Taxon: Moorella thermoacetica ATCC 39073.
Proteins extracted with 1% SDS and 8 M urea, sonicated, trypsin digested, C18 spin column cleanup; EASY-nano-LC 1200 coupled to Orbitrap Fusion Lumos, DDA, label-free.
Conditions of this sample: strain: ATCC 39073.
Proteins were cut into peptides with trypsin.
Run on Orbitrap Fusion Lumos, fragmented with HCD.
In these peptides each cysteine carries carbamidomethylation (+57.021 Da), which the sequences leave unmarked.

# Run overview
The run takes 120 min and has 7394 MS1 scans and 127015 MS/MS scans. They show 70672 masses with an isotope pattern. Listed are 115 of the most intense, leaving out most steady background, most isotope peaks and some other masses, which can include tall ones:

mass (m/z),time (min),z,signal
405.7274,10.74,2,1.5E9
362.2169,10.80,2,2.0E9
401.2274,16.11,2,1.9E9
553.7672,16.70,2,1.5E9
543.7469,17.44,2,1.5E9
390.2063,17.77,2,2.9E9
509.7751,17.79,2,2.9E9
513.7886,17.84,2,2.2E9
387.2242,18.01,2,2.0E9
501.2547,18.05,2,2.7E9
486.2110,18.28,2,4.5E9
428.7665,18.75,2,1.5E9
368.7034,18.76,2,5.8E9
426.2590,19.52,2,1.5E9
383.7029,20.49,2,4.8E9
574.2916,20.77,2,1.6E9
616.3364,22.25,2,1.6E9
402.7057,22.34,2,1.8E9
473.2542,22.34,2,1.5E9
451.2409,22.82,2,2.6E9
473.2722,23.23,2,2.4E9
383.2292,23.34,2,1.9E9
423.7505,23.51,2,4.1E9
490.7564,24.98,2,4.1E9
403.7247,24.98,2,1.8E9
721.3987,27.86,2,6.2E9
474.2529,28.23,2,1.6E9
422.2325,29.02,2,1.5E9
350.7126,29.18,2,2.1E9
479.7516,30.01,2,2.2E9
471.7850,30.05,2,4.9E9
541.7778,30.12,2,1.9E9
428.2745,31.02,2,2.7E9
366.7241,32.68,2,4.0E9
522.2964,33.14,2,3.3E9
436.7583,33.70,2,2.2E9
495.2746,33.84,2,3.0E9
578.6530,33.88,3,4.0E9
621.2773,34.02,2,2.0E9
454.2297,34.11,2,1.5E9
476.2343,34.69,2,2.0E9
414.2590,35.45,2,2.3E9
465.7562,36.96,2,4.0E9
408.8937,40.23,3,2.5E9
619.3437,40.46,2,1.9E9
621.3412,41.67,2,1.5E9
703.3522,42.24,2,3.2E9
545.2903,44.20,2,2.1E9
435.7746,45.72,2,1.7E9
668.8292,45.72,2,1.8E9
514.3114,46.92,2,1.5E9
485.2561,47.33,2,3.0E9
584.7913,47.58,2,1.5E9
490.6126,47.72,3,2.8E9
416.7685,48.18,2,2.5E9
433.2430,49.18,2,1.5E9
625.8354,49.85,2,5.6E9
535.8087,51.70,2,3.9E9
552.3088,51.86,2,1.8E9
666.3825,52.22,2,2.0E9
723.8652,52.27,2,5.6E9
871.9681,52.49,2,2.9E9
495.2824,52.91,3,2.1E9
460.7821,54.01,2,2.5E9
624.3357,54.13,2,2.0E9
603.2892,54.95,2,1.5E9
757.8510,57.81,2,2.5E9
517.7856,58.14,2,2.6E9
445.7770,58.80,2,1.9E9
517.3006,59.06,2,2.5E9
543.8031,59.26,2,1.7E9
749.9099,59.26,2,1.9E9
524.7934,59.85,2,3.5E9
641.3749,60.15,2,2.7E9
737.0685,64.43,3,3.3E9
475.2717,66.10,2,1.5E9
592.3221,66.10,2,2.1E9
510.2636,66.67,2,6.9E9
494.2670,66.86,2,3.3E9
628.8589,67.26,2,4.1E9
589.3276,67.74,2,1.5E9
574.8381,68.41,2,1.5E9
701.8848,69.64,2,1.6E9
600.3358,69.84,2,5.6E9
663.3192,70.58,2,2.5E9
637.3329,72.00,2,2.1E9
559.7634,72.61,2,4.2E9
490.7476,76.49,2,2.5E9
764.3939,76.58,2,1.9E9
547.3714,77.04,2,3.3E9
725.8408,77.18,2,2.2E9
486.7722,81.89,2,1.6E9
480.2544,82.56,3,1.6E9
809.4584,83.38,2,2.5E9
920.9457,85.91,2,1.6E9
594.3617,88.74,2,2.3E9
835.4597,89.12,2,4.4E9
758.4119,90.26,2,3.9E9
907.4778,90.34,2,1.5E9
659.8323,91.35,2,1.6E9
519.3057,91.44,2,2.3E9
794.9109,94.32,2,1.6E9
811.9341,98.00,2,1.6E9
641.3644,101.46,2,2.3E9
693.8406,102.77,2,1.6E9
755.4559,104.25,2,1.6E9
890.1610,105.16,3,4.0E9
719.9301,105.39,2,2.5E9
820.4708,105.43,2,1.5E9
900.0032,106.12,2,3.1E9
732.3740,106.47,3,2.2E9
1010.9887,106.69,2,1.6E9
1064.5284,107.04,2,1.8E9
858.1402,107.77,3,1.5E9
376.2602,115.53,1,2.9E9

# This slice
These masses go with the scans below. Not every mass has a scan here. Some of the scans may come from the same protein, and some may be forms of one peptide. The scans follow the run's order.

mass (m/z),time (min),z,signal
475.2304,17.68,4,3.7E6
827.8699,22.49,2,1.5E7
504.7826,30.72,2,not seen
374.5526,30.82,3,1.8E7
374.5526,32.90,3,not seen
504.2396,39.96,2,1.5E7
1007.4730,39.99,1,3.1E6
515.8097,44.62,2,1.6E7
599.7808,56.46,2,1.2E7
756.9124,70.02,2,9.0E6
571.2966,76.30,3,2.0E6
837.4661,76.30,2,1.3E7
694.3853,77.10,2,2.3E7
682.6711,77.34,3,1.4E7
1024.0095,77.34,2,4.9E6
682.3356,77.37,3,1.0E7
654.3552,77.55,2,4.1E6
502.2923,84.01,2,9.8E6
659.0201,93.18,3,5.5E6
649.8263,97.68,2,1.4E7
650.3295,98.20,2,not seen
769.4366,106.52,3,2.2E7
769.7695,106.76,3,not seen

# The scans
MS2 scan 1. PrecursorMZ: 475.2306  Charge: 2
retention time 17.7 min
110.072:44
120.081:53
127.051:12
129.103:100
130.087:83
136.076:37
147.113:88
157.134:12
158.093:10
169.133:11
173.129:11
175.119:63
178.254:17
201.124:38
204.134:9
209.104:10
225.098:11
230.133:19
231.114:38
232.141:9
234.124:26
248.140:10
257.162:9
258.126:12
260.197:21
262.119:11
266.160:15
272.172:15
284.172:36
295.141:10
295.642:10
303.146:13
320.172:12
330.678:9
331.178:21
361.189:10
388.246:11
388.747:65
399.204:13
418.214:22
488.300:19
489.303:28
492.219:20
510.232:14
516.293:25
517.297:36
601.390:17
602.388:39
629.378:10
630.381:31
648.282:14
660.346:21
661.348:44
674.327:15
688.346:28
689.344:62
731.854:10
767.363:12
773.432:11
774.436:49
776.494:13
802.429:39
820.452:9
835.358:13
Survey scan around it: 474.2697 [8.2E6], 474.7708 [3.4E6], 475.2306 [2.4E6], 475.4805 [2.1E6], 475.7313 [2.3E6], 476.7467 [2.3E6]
Candidates:
1. QFFQN(deam)HK (confidence 98%)
Protein: CRISPR-associated helicase, Cas3 family (Moth_1729, Q2RHQ9)
Peak identities:
110.072	H immonium
120.081	F immonium
129.103	y1-H2O
130.087	y1-NH3
147.113	y1
248.140	a2
258.126	b2-H2O
266.160	y2-H2O
284.172	y2
399.204	y3
510.232	y4-NH3
648.282	b5-H2O
674.327	y5

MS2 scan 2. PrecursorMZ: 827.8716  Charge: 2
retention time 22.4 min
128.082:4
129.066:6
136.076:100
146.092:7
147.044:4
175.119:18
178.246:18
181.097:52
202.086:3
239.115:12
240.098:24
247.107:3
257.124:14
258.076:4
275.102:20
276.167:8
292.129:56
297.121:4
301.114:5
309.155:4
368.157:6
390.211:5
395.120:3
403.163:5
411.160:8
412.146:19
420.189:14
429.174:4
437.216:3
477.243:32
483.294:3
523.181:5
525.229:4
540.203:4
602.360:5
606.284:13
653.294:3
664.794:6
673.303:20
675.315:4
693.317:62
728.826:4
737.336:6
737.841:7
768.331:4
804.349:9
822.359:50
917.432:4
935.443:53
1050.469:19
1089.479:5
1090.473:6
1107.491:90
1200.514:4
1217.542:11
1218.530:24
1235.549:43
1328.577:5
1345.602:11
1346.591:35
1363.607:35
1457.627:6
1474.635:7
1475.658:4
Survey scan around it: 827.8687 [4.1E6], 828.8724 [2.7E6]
Candidates:
1. YQQQGDLESESNTR (confidence 99%)
Protein: CRISPR-associated helicase, Cas3 family (Moth_1729, Q2RHQ9)
Peak identities:
136.076	Y immonium
175.119	y1
257.124	internal QQ
275.102	b2-NH3
276.167	y2
292.129	b2
301.114	internal QGD
390.211	y3
403.163	b3-NH3
420.189	b3
429.174	internal QQGD
477.243	y4
606.284	y5
673.303	y12-H2O²⁺
693.317	y6
737.336	y13-H2O²⁺
737.841	y13-H2O²⁺ isotope
804.349	y7-H2O
822.359	y7
917.432	y8-H2O
935.443	y8
1050.469	y9
1089.479	y10-H2O
1090.473	y10-NH3
1107.491	y10
1217.542	y11-H2O
1218.530	y11-NH3
1235.549	y11
1345.602	y12-H2O
1346.591	y12-NH3
1363.607	y12
1474.635	y13-NH3

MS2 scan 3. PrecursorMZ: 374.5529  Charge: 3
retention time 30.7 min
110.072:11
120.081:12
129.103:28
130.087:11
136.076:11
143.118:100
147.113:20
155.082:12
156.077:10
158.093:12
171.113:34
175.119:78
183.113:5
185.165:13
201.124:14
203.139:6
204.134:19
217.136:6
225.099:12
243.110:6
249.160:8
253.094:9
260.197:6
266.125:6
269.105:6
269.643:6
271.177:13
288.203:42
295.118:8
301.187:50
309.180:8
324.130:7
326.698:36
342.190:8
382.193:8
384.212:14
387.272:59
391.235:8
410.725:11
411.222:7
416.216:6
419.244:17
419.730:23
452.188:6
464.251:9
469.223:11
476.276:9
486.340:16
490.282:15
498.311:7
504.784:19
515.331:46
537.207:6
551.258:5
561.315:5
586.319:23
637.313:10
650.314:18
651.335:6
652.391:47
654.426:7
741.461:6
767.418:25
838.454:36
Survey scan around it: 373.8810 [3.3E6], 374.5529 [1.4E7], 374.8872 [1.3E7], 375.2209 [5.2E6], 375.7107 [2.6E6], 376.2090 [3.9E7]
Candidates:
1. LGLADHQVIR (confidence 99%)
Protein: CRISPR-associated helicase, Cas3 family (Moth_1729, Q2RHQ9)
Peak identities:
110.072	H immonium
143.118	a2
158.093	y1-NH3
171.113	b2
175.119	y1
225.099	internal DH-CO
253.094	internal DH
266.125	internal HQ
271.177	y2-NH3
288.203	y2
324.130	internal ADH
326.698	y5²⁺
384.212	y6²⁺
387.272	y3
410.725	y7-H2O²⁺
411.222	y7-NH3²⁺
419.730	y7²⁺
452.188	internal ADHQ
476.276	y8²⁺
504.784	y9²⁺
515.331	y4
652.391	y5
767.418	y6
838.454	y7

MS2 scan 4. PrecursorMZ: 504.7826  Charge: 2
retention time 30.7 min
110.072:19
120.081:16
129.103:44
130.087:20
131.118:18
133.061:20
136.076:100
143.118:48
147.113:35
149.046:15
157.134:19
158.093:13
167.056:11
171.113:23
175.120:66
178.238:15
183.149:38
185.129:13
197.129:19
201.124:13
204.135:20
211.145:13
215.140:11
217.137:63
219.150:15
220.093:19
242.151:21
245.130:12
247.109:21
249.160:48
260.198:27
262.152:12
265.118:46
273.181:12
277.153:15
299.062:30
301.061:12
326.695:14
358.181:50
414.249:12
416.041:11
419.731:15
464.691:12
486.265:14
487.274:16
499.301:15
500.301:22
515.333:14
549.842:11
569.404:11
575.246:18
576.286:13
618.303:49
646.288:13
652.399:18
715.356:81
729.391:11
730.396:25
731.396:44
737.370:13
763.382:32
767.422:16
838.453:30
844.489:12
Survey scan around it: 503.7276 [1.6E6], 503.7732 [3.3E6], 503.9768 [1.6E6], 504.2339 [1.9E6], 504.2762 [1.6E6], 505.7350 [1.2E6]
Relative to scan 3, this peptide measures about 113.09 Da lighter. The peaks in common include that scan's y1, y4, y5, y5²⁺, y6, y7 and y7²⁺.
Candidates:
1. GLADHQVIR (confidence 98%)
Protein: CRISPR-associated helicase, Cas3 family (Moth_1729, Q2RHQ9)
Peak identities:
110.072	H immonium
143.118	a2
158.093	y1-NH3
171.113	b2
175.120	y1
242.151	b3
326.695	y5²⁺
419.731	y7²⁺
515.333	y4
652.399	y5
767.422	y6
838.453	y7

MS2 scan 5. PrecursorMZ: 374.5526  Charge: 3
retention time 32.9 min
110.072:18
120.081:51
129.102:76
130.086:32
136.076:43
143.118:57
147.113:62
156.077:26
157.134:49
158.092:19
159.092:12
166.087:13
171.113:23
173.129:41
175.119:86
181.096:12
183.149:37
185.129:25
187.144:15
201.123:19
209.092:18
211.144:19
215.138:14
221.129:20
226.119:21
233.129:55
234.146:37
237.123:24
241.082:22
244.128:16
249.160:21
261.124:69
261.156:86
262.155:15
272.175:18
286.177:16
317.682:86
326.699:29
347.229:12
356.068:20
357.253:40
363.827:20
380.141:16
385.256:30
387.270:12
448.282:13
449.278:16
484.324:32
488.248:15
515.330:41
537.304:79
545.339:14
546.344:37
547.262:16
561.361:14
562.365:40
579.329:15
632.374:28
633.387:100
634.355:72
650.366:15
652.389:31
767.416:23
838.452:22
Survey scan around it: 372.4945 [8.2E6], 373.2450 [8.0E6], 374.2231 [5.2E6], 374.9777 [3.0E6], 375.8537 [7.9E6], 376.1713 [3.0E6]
Same precursor as scan 3, but 2 min later. Shared peaks include that scan's b2, y1, y3, y4, y5, y5²⁺, y6 and y7.
Candidates:
1. LGLADHQVIR (confidence 99%)
Protein: CRISPR-associated helicase, Cas3 family (Moth_1729, Q2RHQ9)
Peak identities:
110.072	H immonium
143.118	a2
158.092	y1-NH3
171.113	b2
175.119	y1
326.699	y5²⁺
387.270	y3
515.330	y4
652.389	y5
767.416	y6
838.452	y7

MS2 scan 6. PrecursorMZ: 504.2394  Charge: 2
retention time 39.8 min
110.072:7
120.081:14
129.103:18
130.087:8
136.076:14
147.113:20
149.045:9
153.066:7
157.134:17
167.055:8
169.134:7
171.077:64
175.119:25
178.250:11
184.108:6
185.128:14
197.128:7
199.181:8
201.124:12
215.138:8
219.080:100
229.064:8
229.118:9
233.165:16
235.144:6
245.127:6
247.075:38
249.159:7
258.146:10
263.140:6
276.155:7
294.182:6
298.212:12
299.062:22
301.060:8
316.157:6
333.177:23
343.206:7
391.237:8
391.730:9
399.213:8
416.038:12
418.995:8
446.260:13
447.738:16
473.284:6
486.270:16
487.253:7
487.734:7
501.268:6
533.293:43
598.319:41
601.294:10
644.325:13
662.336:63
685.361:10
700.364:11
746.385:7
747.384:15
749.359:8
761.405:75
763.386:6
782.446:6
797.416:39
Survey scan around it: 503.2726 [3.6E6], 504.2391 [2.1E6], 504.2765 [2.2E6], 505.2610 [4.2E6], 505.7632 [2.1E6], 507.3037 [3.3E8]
Candidates:
1. DMVESLGEK (confidence 99%)
Protein: CRISPR-associated helicase, Cas3 family (Moth_1729, Q2RHQ9)
Peak identities:
129.103	y1-H2O
130.087	y1-NH3
147.113	y1
201.124	internal SL
219.080	a2
229.064	b2-H2O
229.118	internal VE
247.075	b2
258.146	y2-H2O
276.155	y2
333.177	y3
446.260	y4
533.293	y5
644.325	y6-H2O
662.336	y6
761.405	y7

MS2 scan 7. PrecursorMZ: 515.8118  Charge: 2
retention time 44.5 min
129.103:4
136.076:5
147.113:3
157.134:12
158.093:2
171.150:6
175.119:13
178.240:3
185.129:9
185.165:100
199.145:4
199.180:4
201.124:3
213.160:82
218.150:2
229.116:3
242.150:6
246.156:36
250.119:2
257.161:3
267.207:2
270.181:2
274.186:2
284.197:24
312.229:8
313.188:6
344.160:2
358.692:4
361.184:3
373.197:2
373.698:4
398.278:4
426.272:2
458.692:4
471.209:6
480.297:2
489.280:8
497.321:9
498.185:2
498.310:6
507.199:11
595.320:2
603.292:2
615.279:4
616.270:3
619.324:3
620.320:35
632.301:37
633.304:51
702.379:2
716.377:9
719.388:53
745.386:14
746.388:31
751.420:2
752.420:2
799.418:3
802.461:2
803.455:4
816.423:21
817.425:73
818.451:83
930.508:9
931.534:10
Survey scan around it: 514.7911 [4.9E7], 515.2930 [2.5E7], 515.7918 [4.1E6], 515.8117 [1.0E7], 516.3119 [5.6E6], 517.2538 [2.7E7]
Candidates:
1. VLVVMNTVR (confidence 90%)
Protein: CRISPR-associated helicase, Cas3 family (Moth_1729, Q2RHQ9)
Peak identities:
158.093	y1-NH3
171.150	internal VV-CO
175.119	y1
185.165	a2
199.145	internal VV
201.124	internal TV
213.160	b2
257.161	y2-NH3
274.186	y2
312.229	b3
489.280	y4
603.292	y5-NH3
620.320	y5
719.388	y6
818.451	y7
931.534	y8
Further peaks fit a co-eluting peptide: VLALDGVDAR [z=2] - y2 246.156, b3 284.197, y3 361.184, y6 632.301, y7 745.386, y8 816.423

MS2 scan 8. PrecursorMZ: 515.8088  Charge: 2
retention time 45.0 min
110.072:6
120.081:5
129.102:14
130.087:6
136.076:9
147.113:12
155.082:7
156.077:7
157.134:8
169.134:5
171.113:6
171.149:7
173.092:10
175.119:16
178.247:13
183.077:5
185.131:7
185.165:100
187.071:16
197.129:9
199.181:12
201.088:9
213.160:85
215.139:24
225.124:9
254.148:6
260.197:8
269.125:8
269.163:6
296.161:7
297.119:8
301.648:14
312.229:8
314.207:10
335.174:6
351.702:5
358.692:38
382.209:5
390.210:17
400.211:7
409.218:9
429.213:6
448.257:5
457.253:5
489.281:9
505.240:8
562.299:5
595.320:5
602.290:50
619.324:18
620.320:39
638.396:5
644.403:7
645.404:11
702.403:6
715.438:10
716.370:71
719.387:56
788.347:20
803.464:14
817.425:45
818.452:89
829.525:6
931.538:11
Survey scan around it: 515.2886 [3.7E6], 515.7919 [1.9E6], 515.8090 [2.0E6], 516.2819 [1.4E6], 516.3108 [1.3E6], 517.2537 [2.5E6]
The same precursor as scan 7 and at about the same time. The peaks in common include that scan's b2, b3, y1, y4, y5, y6, y7 and y8.
Candidates:
1. VLVVMNTVR (confidence 99%)
Protein: CRISPR-associated helicase, Cas3 family (Moth_1729, Q2RHQ9)
Peak identities:
175.119	y1
185.165	a2
213.160	b2
312.229	b3
489.281	y4
620.320	y5
719.387	y6
818.452	y7
931.538	y8

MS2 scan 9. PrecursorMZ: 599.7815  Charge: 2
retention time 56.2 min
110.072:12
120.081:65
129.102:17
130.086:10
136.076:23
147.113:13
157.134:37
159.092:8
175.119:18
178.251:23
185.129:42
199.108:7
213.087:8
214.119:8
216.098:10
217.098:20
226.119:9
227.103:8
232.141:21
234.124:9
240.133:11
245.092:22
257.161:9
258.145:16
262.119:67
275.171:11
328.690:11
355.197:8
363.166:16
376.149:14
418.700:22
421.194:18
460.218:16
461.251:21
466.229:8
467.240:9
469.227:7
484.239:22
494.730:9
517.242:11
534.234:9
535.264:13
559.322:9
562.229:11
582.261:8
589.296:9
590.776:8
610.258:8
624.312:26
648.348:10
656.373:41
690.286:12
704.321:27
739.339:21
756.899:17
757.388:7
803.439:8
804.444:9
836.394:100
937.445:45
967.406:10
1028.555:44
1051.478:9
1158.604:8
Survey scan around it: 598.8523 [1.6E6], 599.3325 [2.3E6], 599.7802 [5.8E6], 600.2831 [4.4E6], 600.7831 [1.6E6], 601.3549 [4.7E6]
Candidates:
1. FNTPDYWQK (confidence 99%)
Protein: CRISPR-associated helicase, Cas3 family (Moth_1729, Q2RHQ9)
Peak identities:
120.081	F immonium
129.102	y1-H2O
130.086	y1-NH3
136.076	Y immonium
147.113	y1
159.092	W immonium
199.108	internal TP
213.087	internal PD
216.098	internal NT
234.124	a2
245.092	b2-NH3
257.161	y2-H2O
258.145	y2-NH3
262.119	b2
275.171	y2
363.166	b3
376.149	internal PDY
418.700	y6²⁺
460.218	b4
461.251	y3
469.227	y7²⁺
517.242	y8-H2O²⁺
562.229	internal PDYW
590.776	precursor-H2O²⁺
624.312	y4
690.286	internal PDYWQ
739.339	y5
836.394	y6
937.445	y7
1051.478	y8
Further peaks fit a co-eluting peptide: ALVPEKEPQFPSVTPR [z=3] - y1 175.119, b2 185.129, y5 559.322, y6 656.373, y7 803.439, y9 1028.555

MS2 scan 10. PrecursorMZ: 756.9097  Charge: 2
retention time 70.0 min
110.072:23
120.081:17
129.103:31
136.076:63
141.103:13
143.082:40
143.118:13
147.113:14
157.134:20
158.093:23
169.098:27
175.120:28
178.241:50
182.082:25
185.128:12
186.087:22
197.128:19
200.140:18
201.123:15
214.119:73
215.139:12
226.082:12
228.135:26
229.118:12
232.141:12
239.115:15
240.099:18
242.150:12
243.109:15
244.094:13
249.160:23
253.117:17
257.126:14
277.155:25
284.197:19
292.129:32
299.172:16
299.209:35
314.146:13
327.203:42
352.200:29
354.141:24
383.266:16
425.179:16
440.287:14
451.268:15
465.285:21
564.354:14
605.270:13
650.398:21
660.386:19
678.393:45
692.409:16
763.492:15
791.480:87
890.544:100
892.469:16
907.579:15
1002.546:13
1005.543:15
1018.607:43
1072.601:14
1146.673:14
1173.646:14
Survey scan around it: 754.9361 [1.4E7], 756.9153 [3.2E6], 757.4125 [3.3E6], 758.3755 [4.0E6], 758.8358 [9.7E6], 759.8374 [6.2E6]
Candidates:
1. AAAIITHLVQQNAY (confidence 99%)
Protein: CRISPR-associated helicase, Cas3 family (Moth_1729, Q2RHQ9)
Peak identities:
110.072	H immonium
136.076	Y immonium
143.082	b2
182.082	y1
214.119	b3
253.117	y2
299.209	a4
314.146	internal QNA
327.203	b4
352.200	internal ITH
440.287	b5
451.268	internal THLV
465.285	internal IITH
650.398	a7
660.386	b7-H2O
678.393	b7
791.480	b8
890.544	b9
1018.607	b10
1146.673	b11

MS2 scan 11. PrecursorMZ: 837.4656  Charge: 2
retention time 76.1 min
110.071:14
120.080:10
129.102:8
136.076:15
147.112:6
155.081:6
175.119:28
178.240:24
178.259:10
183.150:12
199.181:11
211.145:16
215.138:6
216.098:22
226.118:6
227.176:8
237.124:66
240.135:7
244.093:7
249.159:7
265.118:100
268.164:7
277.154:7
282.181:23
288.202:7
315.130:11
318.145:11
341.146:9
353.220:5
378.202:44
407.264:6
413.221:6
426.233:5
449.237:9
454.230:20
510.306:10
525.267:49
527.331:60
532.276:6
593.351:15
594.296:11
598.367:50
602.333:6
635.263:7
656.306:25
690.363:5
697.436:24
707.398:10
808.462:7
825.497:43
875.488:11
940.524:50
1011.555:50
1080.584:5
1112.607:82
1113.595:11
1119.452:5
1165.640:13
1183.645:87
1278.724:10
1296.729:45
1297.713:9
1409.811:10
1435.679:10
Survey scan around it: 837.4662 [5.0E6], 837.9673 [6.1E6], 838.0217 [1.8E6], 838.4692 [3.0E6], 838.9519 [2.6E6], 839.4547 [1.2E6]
Candidates:
1. TYIIATADQVAPAALR (confidence 99%)
Protein: CRISPR-associated helicase, Cas3 family (Moth_1729, Q2RHQ9)
Peak identities:
136.076	Y immonium
175.119	y1
199.181	internal II-CO
216.098	internal DQ-CO
227.176	internal II
237.124	a2
240.135	internal APA
244.093	internal DQ
249.159	internal YI-CO
265.118	b2
268.164	internal VAP
277.154	internal YI
288.202	y2
315.130	internal ADQ
353.220	internal PAAL
378.202	b3
510.306	y5-NH3
527.331	y5
598.367	y6
697.436	y7
808.462	y8-NH3
825.497	y8
940.524	y9
1011.555	y10
1112.607	y11
1165.640	y12-H2O
1183.645	y12
1278.724	y13-H2O
1296.729	y13
1409.811	y14

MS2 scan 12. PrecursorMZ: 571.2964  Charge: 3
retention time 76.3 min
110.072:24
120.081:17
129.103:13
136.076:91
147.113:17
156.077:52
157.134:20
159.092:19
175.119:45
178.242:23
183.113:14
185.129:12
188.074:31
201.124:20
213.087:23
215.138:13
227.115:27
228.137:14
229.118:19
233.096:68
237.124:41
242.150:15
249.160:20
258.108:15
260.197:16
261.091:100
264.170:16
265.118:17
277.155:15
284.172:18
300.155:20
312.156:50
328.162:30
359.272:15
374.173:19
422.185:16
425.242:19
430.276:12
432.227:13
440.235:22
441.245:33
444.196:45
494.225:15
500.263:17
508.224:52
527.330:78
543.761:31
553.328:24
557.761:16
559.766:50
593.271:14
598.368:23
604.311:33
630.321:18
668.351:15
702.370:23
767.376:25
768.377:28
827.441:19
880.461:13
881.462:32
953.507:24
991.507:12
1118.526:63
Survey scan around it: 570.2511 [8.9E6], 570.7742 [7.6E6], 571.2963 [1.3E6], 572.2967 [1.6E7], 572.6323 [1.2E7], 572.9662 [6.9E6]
Candidates:
1. TYIIATADQVAPAALR + a calcium ion in place of two protons (+37.947 Da) (site open) (confidence 40%)
2. another sequence or form (confidence 60%)
Protein: CRISPR-associated helicase, Cas3 family (Moth_1729, Q2RHQ9), if the peptide is right
Peak identities:
136.076	Y immonium
175.119	y1
237.124	a2
264.170	y5²⁺
265.118	b2
430.276	y4
527.330	y5
598.368	y6

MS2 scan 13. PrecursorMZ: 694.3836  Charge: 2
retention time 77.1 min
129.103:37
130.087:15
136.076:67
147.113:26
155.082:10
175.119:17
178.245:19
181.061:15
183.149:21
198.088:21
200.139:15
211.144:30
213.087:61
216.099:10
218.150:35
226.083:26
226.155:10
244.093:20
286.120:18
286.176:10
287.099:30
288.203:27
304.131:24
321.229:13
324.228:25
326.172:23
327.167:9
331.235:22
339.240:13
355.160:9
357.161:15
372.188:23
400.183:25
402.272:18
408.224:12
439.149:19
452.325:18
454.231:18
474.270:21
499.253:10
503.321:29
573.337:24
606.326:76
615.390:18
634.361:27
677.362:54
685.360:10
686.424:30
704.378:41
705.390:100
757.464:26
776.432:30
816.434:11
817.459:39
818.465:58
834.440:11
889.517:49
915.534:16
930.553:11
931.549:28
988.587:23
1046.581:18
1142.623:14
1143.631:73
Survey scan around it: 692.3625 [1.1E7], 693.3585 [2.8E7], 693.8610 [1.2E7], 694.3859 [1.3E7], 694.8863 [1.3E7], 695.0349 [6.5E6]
Candidates:
1. GDNLVLVAPTGFGK (confidence 99%)
Protein: CRISPR-associated helicase, Cas3 family (Moth_1729, Q2RHQ9)
Peak identities:
129.103	y1-H2O
130.087	y1-NH3
147.113	y1
287.099	b3
327.167	internal APTG
372.188	a4
400.183	b4
408.224	y4
499.253	b5
606.326	y6
677.362	y7
776.432	y8
889.517	y9
988.587	y10
Further peaks fit a co-eluting peptide: QDPDIIMVGEIR [z=2] - y1 175.119, b2 244.093, y2 288.203, y4 474.270, y5 573.337, y6 704.378, y7 817.459, y10 1142.623

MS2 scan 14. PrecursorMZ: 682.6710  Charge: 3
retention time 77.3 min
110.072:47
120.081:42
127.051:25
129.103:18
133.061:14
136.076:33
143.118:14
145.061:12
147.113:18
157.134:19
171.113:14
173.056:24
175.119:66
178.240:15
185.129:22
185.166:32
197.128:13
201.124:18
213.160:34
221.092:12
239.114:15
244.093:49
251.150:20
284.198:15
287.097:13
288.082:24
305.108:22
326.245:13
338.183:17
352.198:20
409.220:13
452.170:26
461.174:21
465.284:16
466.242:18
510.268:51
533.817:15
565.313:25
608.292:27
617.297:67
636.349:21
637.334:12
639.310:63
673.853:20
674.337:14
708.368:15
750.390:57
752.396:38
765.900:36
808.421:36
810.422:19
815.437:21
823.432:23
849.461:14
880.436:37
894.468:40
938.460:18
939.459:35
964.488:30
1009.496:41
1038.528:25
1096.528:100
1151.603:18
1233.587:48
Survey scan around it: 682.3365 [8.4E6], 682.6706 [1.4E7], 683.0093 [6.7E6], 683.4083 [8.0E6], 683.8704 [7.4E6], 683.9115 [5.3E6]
Candidates:
1. GDDQVALLHSDAALETFSR at M+1 (confidence 99%)
Protein: CRISPR-associated helicase, Cas3 family (Moth_1729, Q2RHQ9)
Peak identities:
110.072	H immonium
120.081	F immonium
143.118	internal VA-CO
145.061	a2
157.134	internal AL-CO
171.113	internal VA
173.056	b2
175.119	y1
185.129	internal AL
244.093	internal DQ
251.150	internal LH
284.198	internal VAL
288.082	b3
338.183	internal LHS
409.220	y3
510.268	y4
608.292	y11-H2O²⁺
617.297	y11²⁺
639.310	y5
752.396	y6
765.900	y14²⁺
815.437	y15²⁺
823.432	y7
894.468	y8
1009.496	y9
1096.528	y10
1233.587	y11

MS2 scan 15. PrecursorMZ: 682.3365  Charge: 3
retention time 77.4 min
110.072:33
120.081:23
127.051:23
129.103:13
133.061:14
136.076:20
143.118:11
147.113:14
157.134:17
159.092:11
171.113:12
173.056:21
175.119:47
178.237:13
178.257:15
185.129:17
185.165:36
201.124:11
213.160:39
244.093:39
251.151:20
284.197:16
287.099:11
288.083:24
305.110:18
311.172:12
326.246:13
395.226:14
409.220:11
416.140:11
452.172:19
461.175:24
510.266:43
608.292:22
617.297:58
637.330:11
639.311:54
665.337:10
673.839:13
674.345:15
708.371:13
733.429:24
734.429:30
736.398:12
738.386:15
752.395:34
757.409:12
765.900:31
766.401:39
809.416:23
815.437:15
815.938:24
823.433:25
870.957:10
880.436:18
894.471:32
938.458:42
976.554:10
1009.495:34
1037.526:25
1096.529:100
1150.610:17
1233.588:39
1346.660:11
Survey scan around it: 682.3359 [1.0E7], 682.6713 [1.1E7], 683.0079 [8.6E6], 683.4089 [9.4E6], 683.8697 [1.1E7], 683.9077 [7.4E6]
Candidates:
1. GDDQVALLHSDAALETFSR (confidence 99%)
Protein: CRISPR-associated helicase, Cas3 family (Moth_1729, Q2RHQ9)
Peak identities:
110.072	H immonium
120.081	F immonium
143.118	internal VA-CO
157.134	internal AL-CO
171.113	internal VA
173.056	b2
175.119	y1
185.129	internal AL
244.093	internal DQ
251.151	internal LH
284.197	internal VAL
288.083	b3
409.220	y3
416.140	b4
510.266	y4
608.292	y11-H2O²⁺
617.297	y11²⁺
639.311	y5
673.839	y12²⁺
674.345	y12²⁺ isotope
752.395	y6
765.900	y14²⁺
766.401	y14²⁺ isotope
815.437	y15²⁺
815.938	y15²⁺ isotope
823.433	y7
870.957	y16-NH3²⁺
894.471	y8
1009.495	y9
1096.529	y10
1233.588	y11
1346.660	y12
Further peaks fit a co-eluting peptide: VLLVEAGYTLER [z=2] - b2 213.160, b3 326.246, y7 809.416, y8 938.458, y9 1037.526, y10 1150.610

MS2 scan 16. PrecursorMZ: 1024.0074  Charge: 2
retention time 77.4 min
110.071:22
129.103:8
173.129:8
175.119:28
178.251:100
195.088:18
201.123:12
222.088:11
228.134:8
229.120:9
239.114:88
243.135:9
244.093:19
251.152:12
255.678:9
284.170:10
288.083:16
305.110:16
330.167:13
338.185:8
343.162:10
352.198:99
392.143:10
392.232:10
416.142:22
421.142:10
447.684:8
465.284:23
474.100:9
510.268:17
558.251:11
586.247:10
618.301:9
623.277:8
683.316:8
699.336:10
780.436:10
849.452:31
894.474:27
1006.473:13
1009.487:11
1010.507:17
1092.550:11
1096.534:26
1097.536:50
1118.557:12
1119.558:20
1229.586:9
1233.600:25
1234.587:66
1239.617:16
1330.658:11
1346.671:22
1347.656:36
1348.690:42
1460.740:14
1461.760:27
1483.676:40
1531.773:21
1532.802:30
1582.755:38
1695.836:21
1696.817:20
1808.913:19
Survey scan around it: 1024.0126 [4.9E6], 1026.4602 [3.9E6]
Candidates:
1. GDDQVALLHSDAALETFSR at M+2 (confidence 99%)
Protein: CRISPR-associated helicase, Cas3 family (Moth_1729, Q2RHQ9)
Peak identities:
110.071	H immonium
175.119	y1
288.083	b3
416.142	b4
510.268	y4
558.251	a6
586.247	b6
699.336	b7
894.474	y8
1009.487	y9
1096.534	y10
1097.536	y10 isotope
1233.600	y11
1346.671	y12

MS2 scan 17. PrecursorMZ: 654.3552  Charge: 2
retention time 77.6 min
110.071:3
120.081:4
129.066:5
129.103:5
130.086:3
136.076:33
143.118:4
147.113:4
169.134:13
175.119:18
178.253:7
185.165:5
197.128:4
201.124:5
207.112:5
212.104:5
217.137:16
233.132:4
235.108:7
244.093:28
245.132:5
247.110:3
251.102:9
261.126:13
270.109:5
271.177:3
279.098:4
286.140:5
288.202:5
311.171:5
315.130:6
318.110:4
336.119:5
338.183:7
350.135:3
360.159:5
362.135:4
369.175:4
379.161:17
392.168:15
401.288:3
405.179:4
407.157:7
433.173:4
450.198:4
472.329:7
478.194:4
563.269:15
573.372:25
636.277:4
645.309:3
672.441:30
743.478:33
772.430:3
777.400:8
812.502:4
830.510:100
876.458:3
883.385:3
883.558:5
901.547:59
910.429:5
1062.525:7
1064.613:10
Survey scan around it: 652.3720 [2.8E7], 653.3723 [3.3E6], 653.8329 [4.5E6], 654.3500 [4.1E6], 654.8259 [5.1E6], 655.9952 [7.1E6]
Candidates:
1. AGDYASAVTAIIR (confidence 99%)
Protein: CRISPR-associated helicase, Cas3 family (Moth_1729, Q2RHQ9)
Peak identities:
129.066	b2
136.076	Y immonium
175.119	y1
201.124	internal VT
207.112	internal YA-CO
235.108	internal YA
244.093	b3
251.102	internal DY-CO
271.177	y2-NH3
279.098	internal DY
288.202	y2
336.119	internal GDY
350.135	internal DYA
379.161	a4
401.288	y3
407.157	b4
450.198	a5
472.329	y4
478.194	b5
573.372	y5
672.441	y6
743.478	y7
812.502	y8-H2O
830.510	y8
901.547	y9
1064.613	y10

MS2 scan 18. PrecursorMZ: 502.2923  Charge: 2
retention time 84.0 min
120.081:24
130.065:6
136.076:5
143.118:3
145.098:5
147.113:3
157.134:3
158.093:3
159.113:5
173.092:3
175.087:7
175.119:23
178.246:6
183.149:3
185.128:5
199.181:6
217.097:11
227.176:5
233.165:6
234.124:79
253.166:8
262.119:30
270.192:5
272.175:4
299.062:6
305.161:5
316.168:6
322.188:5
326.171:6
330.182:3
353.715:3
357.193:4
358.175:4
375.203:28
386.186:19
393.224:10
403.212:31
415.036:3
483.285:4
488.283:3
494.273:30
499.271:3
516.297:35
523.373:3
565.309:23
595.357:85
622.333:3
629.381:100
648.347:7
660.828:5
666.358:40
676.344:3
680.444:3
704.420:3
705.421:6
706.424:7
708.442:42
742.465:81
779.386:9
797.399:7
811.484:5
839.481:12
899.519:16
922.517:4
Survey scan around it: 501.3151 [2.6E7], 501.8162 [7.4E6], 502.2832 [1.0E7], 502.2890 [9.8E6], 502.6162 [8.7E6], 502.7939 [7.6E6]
Candidates:
1. NFILLPMR (confidence 99%)
Protein: CRISPR-associated helicase, Cas3 family (Moth_1729, Q2RHQ9)
Peak identities:
120.081	F immonium
158.093	y1-NH3
175.119	y1
199.181	internal IL-CO
227.176	internal IL
234.124	a2
262.119	b2
357.193	b3-H2O
358.175	b3-NH3
375.203	b3
386.186	y3-NH3
403.212	y3
488.283	b4
499.271	y4-NH3
516.297	y4
629.381	y5
742.465	y6

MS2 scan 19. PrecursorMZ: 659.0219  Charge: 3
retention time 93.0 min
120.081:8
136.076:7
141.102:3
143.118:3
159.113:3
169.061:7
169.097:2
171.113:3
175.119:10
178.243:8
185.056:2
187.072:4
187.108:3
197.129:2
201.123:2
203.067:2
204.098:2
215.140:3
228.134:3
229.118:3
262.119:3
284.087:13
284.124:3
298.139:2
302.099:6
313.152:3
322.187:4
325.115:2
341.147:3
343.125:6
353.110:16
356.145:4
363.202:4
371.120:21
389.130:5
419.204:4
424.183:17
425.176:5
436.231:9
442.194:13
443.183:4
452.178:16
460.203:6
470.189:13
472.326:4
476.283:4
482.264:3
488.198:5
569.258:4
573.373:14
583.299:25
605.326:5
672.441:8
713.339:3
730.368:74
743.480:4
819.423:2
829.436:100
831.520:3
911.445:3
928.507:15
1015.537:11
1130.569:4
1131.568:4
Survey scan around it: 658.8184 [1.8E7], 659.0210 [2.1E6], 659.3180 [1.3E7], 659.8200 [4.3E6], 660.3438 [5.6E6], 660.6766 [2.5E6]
Against scan 17, this peptide measures about 667.35 Da heavier. Shared peaks include scan 17's y1, y4, y5, y6 and y7. Shifted by that mass: that scan's b3 to 911.445 (b9 here).
Candidates:
1. LGFNVHAGDYASAVTAIIR (confidence 90%)
Protein: CRISPR-associated helicase, Cas3 family (Moth_1729, Q2RHQ9)
Peak identities:
120.081	F immonium
136.076	Y immonium
143.118	a2
171.113	b2
175.119	y1
472.326	y4
573.373	y5
672.441	y6
743.480	y7
829.436	y16²⁺
911.445	b9
Further peaks fit a co-eluting peptide: EGDSVVFFNFR [z=2] - b2 187.072, b3 302.099, y2 322.187, b4 389.130, y3 436.231, b5 488.198, y4 583.299, y5 730.368, y7 928.507, y8 1015.537, y9 1130.569

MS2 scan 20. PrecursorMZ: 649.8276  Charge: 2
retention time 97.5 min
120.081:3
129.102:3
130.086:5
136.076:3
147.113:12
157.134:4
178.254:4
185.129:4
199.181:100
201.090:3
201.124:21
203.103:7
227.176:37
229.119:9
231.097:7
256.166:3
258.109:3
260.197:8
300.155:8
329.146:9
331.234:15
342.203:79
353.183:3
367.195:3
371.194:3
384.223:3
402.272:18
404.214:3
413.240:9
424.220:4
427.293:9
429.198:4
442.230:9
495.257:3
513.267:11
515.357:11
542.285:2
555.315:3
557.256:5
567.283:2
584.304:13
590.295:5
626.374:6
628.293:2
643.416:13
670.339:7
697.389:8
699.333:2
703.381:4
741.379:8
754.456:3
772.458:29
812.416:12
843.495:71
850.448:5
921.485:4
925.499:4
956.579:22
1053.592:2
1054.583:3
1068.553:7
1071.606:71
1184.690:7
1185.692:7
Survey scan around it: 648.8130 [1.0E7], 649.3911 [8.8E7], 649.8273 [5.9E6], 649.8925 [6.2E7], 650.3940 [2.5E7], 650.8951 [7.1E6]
Candidates:
1. TEFAFLWGAEK (confidence 90%)
Protein: CRISPR-associated helicase, Cas3 family (Moth_1729, Q2RHQ9)
Peak identities:
120.081	F immonium
129.102	y1-H2O
130.086	y1-NH3
147.113	y1
203.103	a2
231.097	b2
404.214	y4
590.295	y5
703.381	y6
850.448	y7
921.485	y8
1068.553	y9
Further peaks fit a co-eluting peptide: LLDIAEQLAAIK [z=2] - b2 227.176, y2 260.197, y3 331.234, b3 342.203, y4 402.272, y5 515.357, y6 643.416, y7 772.458, y8 843.495, y9 956.579, y10 1071.606, y11 1184.690

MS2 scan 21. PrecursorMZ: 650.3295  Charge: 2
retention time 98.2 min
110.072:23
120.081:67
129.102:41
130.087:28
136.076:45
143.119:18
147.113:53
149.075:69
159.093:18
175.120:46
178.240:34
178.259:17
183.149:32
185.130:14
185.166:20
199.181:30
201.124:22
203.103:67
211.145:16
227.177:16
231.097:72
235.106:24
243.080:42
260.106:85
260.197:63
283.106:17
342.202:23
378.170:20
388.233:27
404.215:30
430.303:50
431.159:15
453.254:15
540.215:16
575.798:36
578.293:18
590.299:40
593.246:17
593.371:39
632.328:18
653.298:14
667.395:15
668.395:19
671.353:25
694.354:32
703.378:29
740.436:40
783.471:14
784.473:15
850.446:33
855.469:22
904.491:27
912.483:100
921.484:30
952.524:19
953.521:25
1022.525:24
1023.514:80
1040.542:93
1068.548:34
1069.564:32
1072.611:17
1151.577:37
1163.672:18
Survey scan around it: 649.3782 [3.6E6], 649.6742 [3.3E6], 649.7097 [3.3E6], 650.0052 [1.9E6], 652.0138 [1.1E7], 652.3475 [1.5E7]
Candidates:
1. TEFAFLWGAEK at M+1 (confidence 99%)
Protein: CRISPR-associated helicase, Cas3 family (Moth_1729, Q2RHQ9)
Peak identities:
120.081	F immonium
129.102	y1-H2O
130.087	y1-NH3
147.113	y1
159.093	W immonium
203.103	a2
231.097	b2
378.170	b3
404.215	y4
590.299	y5
703.378	y6
850.446	y7
921.484	y8
1068.548	y9

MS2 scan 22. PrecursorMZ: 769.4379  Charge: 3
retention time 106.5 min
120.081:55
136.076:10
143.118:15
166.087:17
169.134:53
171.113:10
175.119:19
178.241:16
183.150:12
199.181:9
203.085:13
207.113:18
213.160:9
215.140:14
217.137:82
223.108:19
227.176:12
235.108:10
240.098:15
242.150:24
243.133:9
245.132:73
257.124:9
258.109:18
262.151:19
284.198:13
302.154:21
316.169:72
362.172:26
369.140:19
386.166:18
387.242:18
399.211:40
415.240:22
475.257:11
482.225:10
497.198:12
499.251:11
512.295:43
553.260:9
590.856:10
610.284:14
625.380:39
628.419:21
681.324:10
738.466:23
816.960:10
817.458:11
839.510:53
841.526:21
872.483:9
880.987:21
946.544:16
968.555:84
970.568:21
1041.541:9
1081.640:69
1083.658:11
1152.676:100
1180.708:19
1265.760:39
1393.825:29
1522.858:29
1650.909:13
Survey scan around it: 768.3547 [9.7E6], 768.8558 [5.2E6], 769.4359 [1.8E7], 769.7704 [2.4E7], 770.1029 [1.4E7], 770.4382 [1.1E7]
Candidates:
1. IMAVLQQEQLAIETLLLHSR (confidence 99%)
Protein: CRISPR-associated helicase, Cas3 family (Moth_1729, Q2RHQ9)
Peak identities:
143.118	internal AV-CO
171.113	internal AV
175.119	y1
199.181	internal LL-CO
203.085	internal MA
213.160	internal VL
215.140	internal TL
217.137	a2
227.176	internal LL
240.098	internal QE-H2O
242.150	internal LQ
243.133	internal IE
245.132	b2
257.124	internal QQ
258.109	internal QE
262.151	y2
284.198	internal AVL
302.154	internal MAV
316.169	b3
386.166	internal QQE
387.242	a4
399.211	y3
415.240	b4
499.251	internal LQQE
512.295	y4
625.380	y5
738.466	y6
816.960	y14-H2O²⁺
817.458	y14-NH3²⁺
839.510	y7
880.987	y15-H2O²⁺
946.544	y16²⁺
968.555	y8
1041.541	b9
1081.640	y9
1152.676	y10
1265.760	y11
1393.825	y12
1522.858	y13
1650.909	y14

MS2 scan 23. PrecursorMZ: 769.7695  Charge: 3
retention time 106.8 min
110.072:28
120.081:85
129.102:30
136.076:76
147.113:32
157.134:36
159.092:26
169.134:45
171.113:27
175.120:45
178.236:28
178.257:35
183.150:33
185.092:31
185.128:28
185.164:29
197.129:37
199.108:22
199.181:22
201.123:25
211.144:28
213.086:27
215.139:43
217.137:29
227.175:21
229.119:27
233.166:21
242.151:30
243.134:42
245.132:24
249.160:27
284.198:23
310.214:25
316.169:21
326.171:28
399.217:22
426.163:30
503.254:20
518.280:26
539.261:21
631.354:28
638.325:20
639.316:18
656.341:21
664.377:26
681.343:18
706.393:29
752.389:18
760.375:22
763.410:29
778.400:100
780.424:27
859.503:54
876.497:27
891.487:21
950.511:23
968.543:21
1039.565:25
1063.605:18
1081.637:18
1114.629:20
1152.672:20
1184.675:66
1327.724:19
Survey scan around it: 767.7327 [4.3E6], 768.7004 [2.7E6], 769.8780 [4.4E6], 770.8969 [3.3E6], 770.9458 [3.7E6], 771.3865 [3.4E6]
Candidates:
1. IMAVLQQEQLAIETLLLHSR at M+1 (confidence 80%)
2. another sequence or form (confidence 20%)
Protein: CRISPR-associated helicase, Cas3 family (Moth_1729, Q2RHQ9), if the peptide is right
Peak identities:
110.072	H immonium
175.120	y1
217.137	a2
245.132	b2
316.169	b3
664.377	y17³⁺
968.543	y8
1081.637	y9
1152.672	y10

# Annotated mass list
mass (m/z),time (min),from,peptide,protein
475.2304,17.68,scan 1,QFFQN(deam)HK,"CRISPR-associated helicase, Cas3 family (Q2RHQ9)"
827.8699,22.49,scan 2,YQQQGDLESESNTR,"CRISPR-associated helicase, Cas3 family (Q2RHQ9)"
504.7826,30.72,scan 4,GLADHQVIR,"CRISPR-associated helicase, Cas3 family (Q2RHQ9)"
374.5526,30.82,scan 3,LGLADHQVIR,"CRISPR-associated helicase, Cas3 family (Q2RHQ9)"
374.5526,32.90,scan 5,LGLADHQVIR,"CRISPR-associated helicase, Cas3 family (Q2RHQ9)"
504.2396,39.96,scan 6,DMVESLGEK,"CRISPR-associated helicase, Cas3 family (Q2RHQ9)"
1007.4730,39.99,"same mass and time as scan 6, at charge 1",DMVESLGEK,"CRISPR-associated helicase, Cas3 family (Q2RHQ9)"
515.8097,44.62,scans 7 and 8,VLVVMNTVR,"CRISPR-associated helicase, Cas3 family (Q2RHQ9)"
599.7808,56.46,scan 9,FNTPDYWQK,"CRISPR-associated helicase, Cas3 family (Q2RHQ9)"
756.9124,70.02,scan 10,AAAIITHLVQQNAY,"CRISPR-associated helicase, Cas3 family (Q2RHQ9)"
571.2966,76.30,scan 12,"TYIIATADQVAPAALR plus a calcium ion in place of two protons (+37.947 Da), site not determined (only a guess)","CRISPR-associated helicase, Cas3 family (Q2RHQ9), if the peptide is right"
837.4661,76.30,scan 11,TYIIATADQVAPAALR,"CRISPR-associated helicase, Cas3 family (Q2RHQ9)"
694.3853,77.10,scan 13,GDNLVLVAPTGFGK,"CRISPR-associated helicase, Cas3 family (Q2RHQ9)"
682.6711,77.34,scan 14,GDDQVALLHSDAALETFSR at M+1,"CRISPR-associated helicase, Cas3 family (Q2RHQ9)"
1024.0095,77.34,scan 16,GDDQVALLHSDAALETFSR at M+2,"CRISPR-associated helicase, Cas3 family (Q2RHQ9)"
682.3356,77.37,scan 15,GDDQVALLHSDAALETFSR,"CRISPR-associated helicase, Cas3 family (Q2RHQ9)"
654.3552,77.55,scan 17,AGDYASAVTAIIR,"CRISPR-associated helicase, Cas3 family (Q2RHQ9)"
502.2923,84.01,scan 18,NFILLPMR,"CRISPR-associated helicase, Cas3 family (Q2RHQ9)"
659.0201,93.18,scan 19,LGFNVHAGDYASAVTAIIR,"CRISPR-associated helicase, Cas3 family (Q2RHQ9)"
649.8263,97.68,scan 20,TEFAFLWGAEK,"CRISPR-associated helicase, Cas3 family (Q2RHQ9)"
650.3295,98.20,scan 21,TEFAFLWGAEK at M+1,"CRISPR-associated helicase, Cas3 family (Q2RHQ9)"
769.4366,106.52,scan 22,IMAVLQQEQLAIETLLLHSR,"CRISPR-associated helicase, Cas3 family (Q2RHQ9)"
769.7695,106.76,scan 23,IMAVLQQEQLAIETLLLHSR at M+1 (uncertain),"CRISPR-associated helicase, Cas3 family (Q2RHQ9), if the peptide is right"

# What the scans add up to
- Scans 1, 2, 3, 4, 5, 6, 7, 8, 9, 10, 11, 13, 14, 15, 16, 17, 18, 19, 20, 21 and 22: 16 peptides of CRISPR-associated helicase, Cas3 family (Moth_1729, Q2RHQ9). These scans cover residues 269-284, 288-312, 314-321, 333-374, 386-401, 429-442, 466-475, 493-511, 519-527 and 536-555 of its 917 residues. Scans 12 and 23 may belong here too.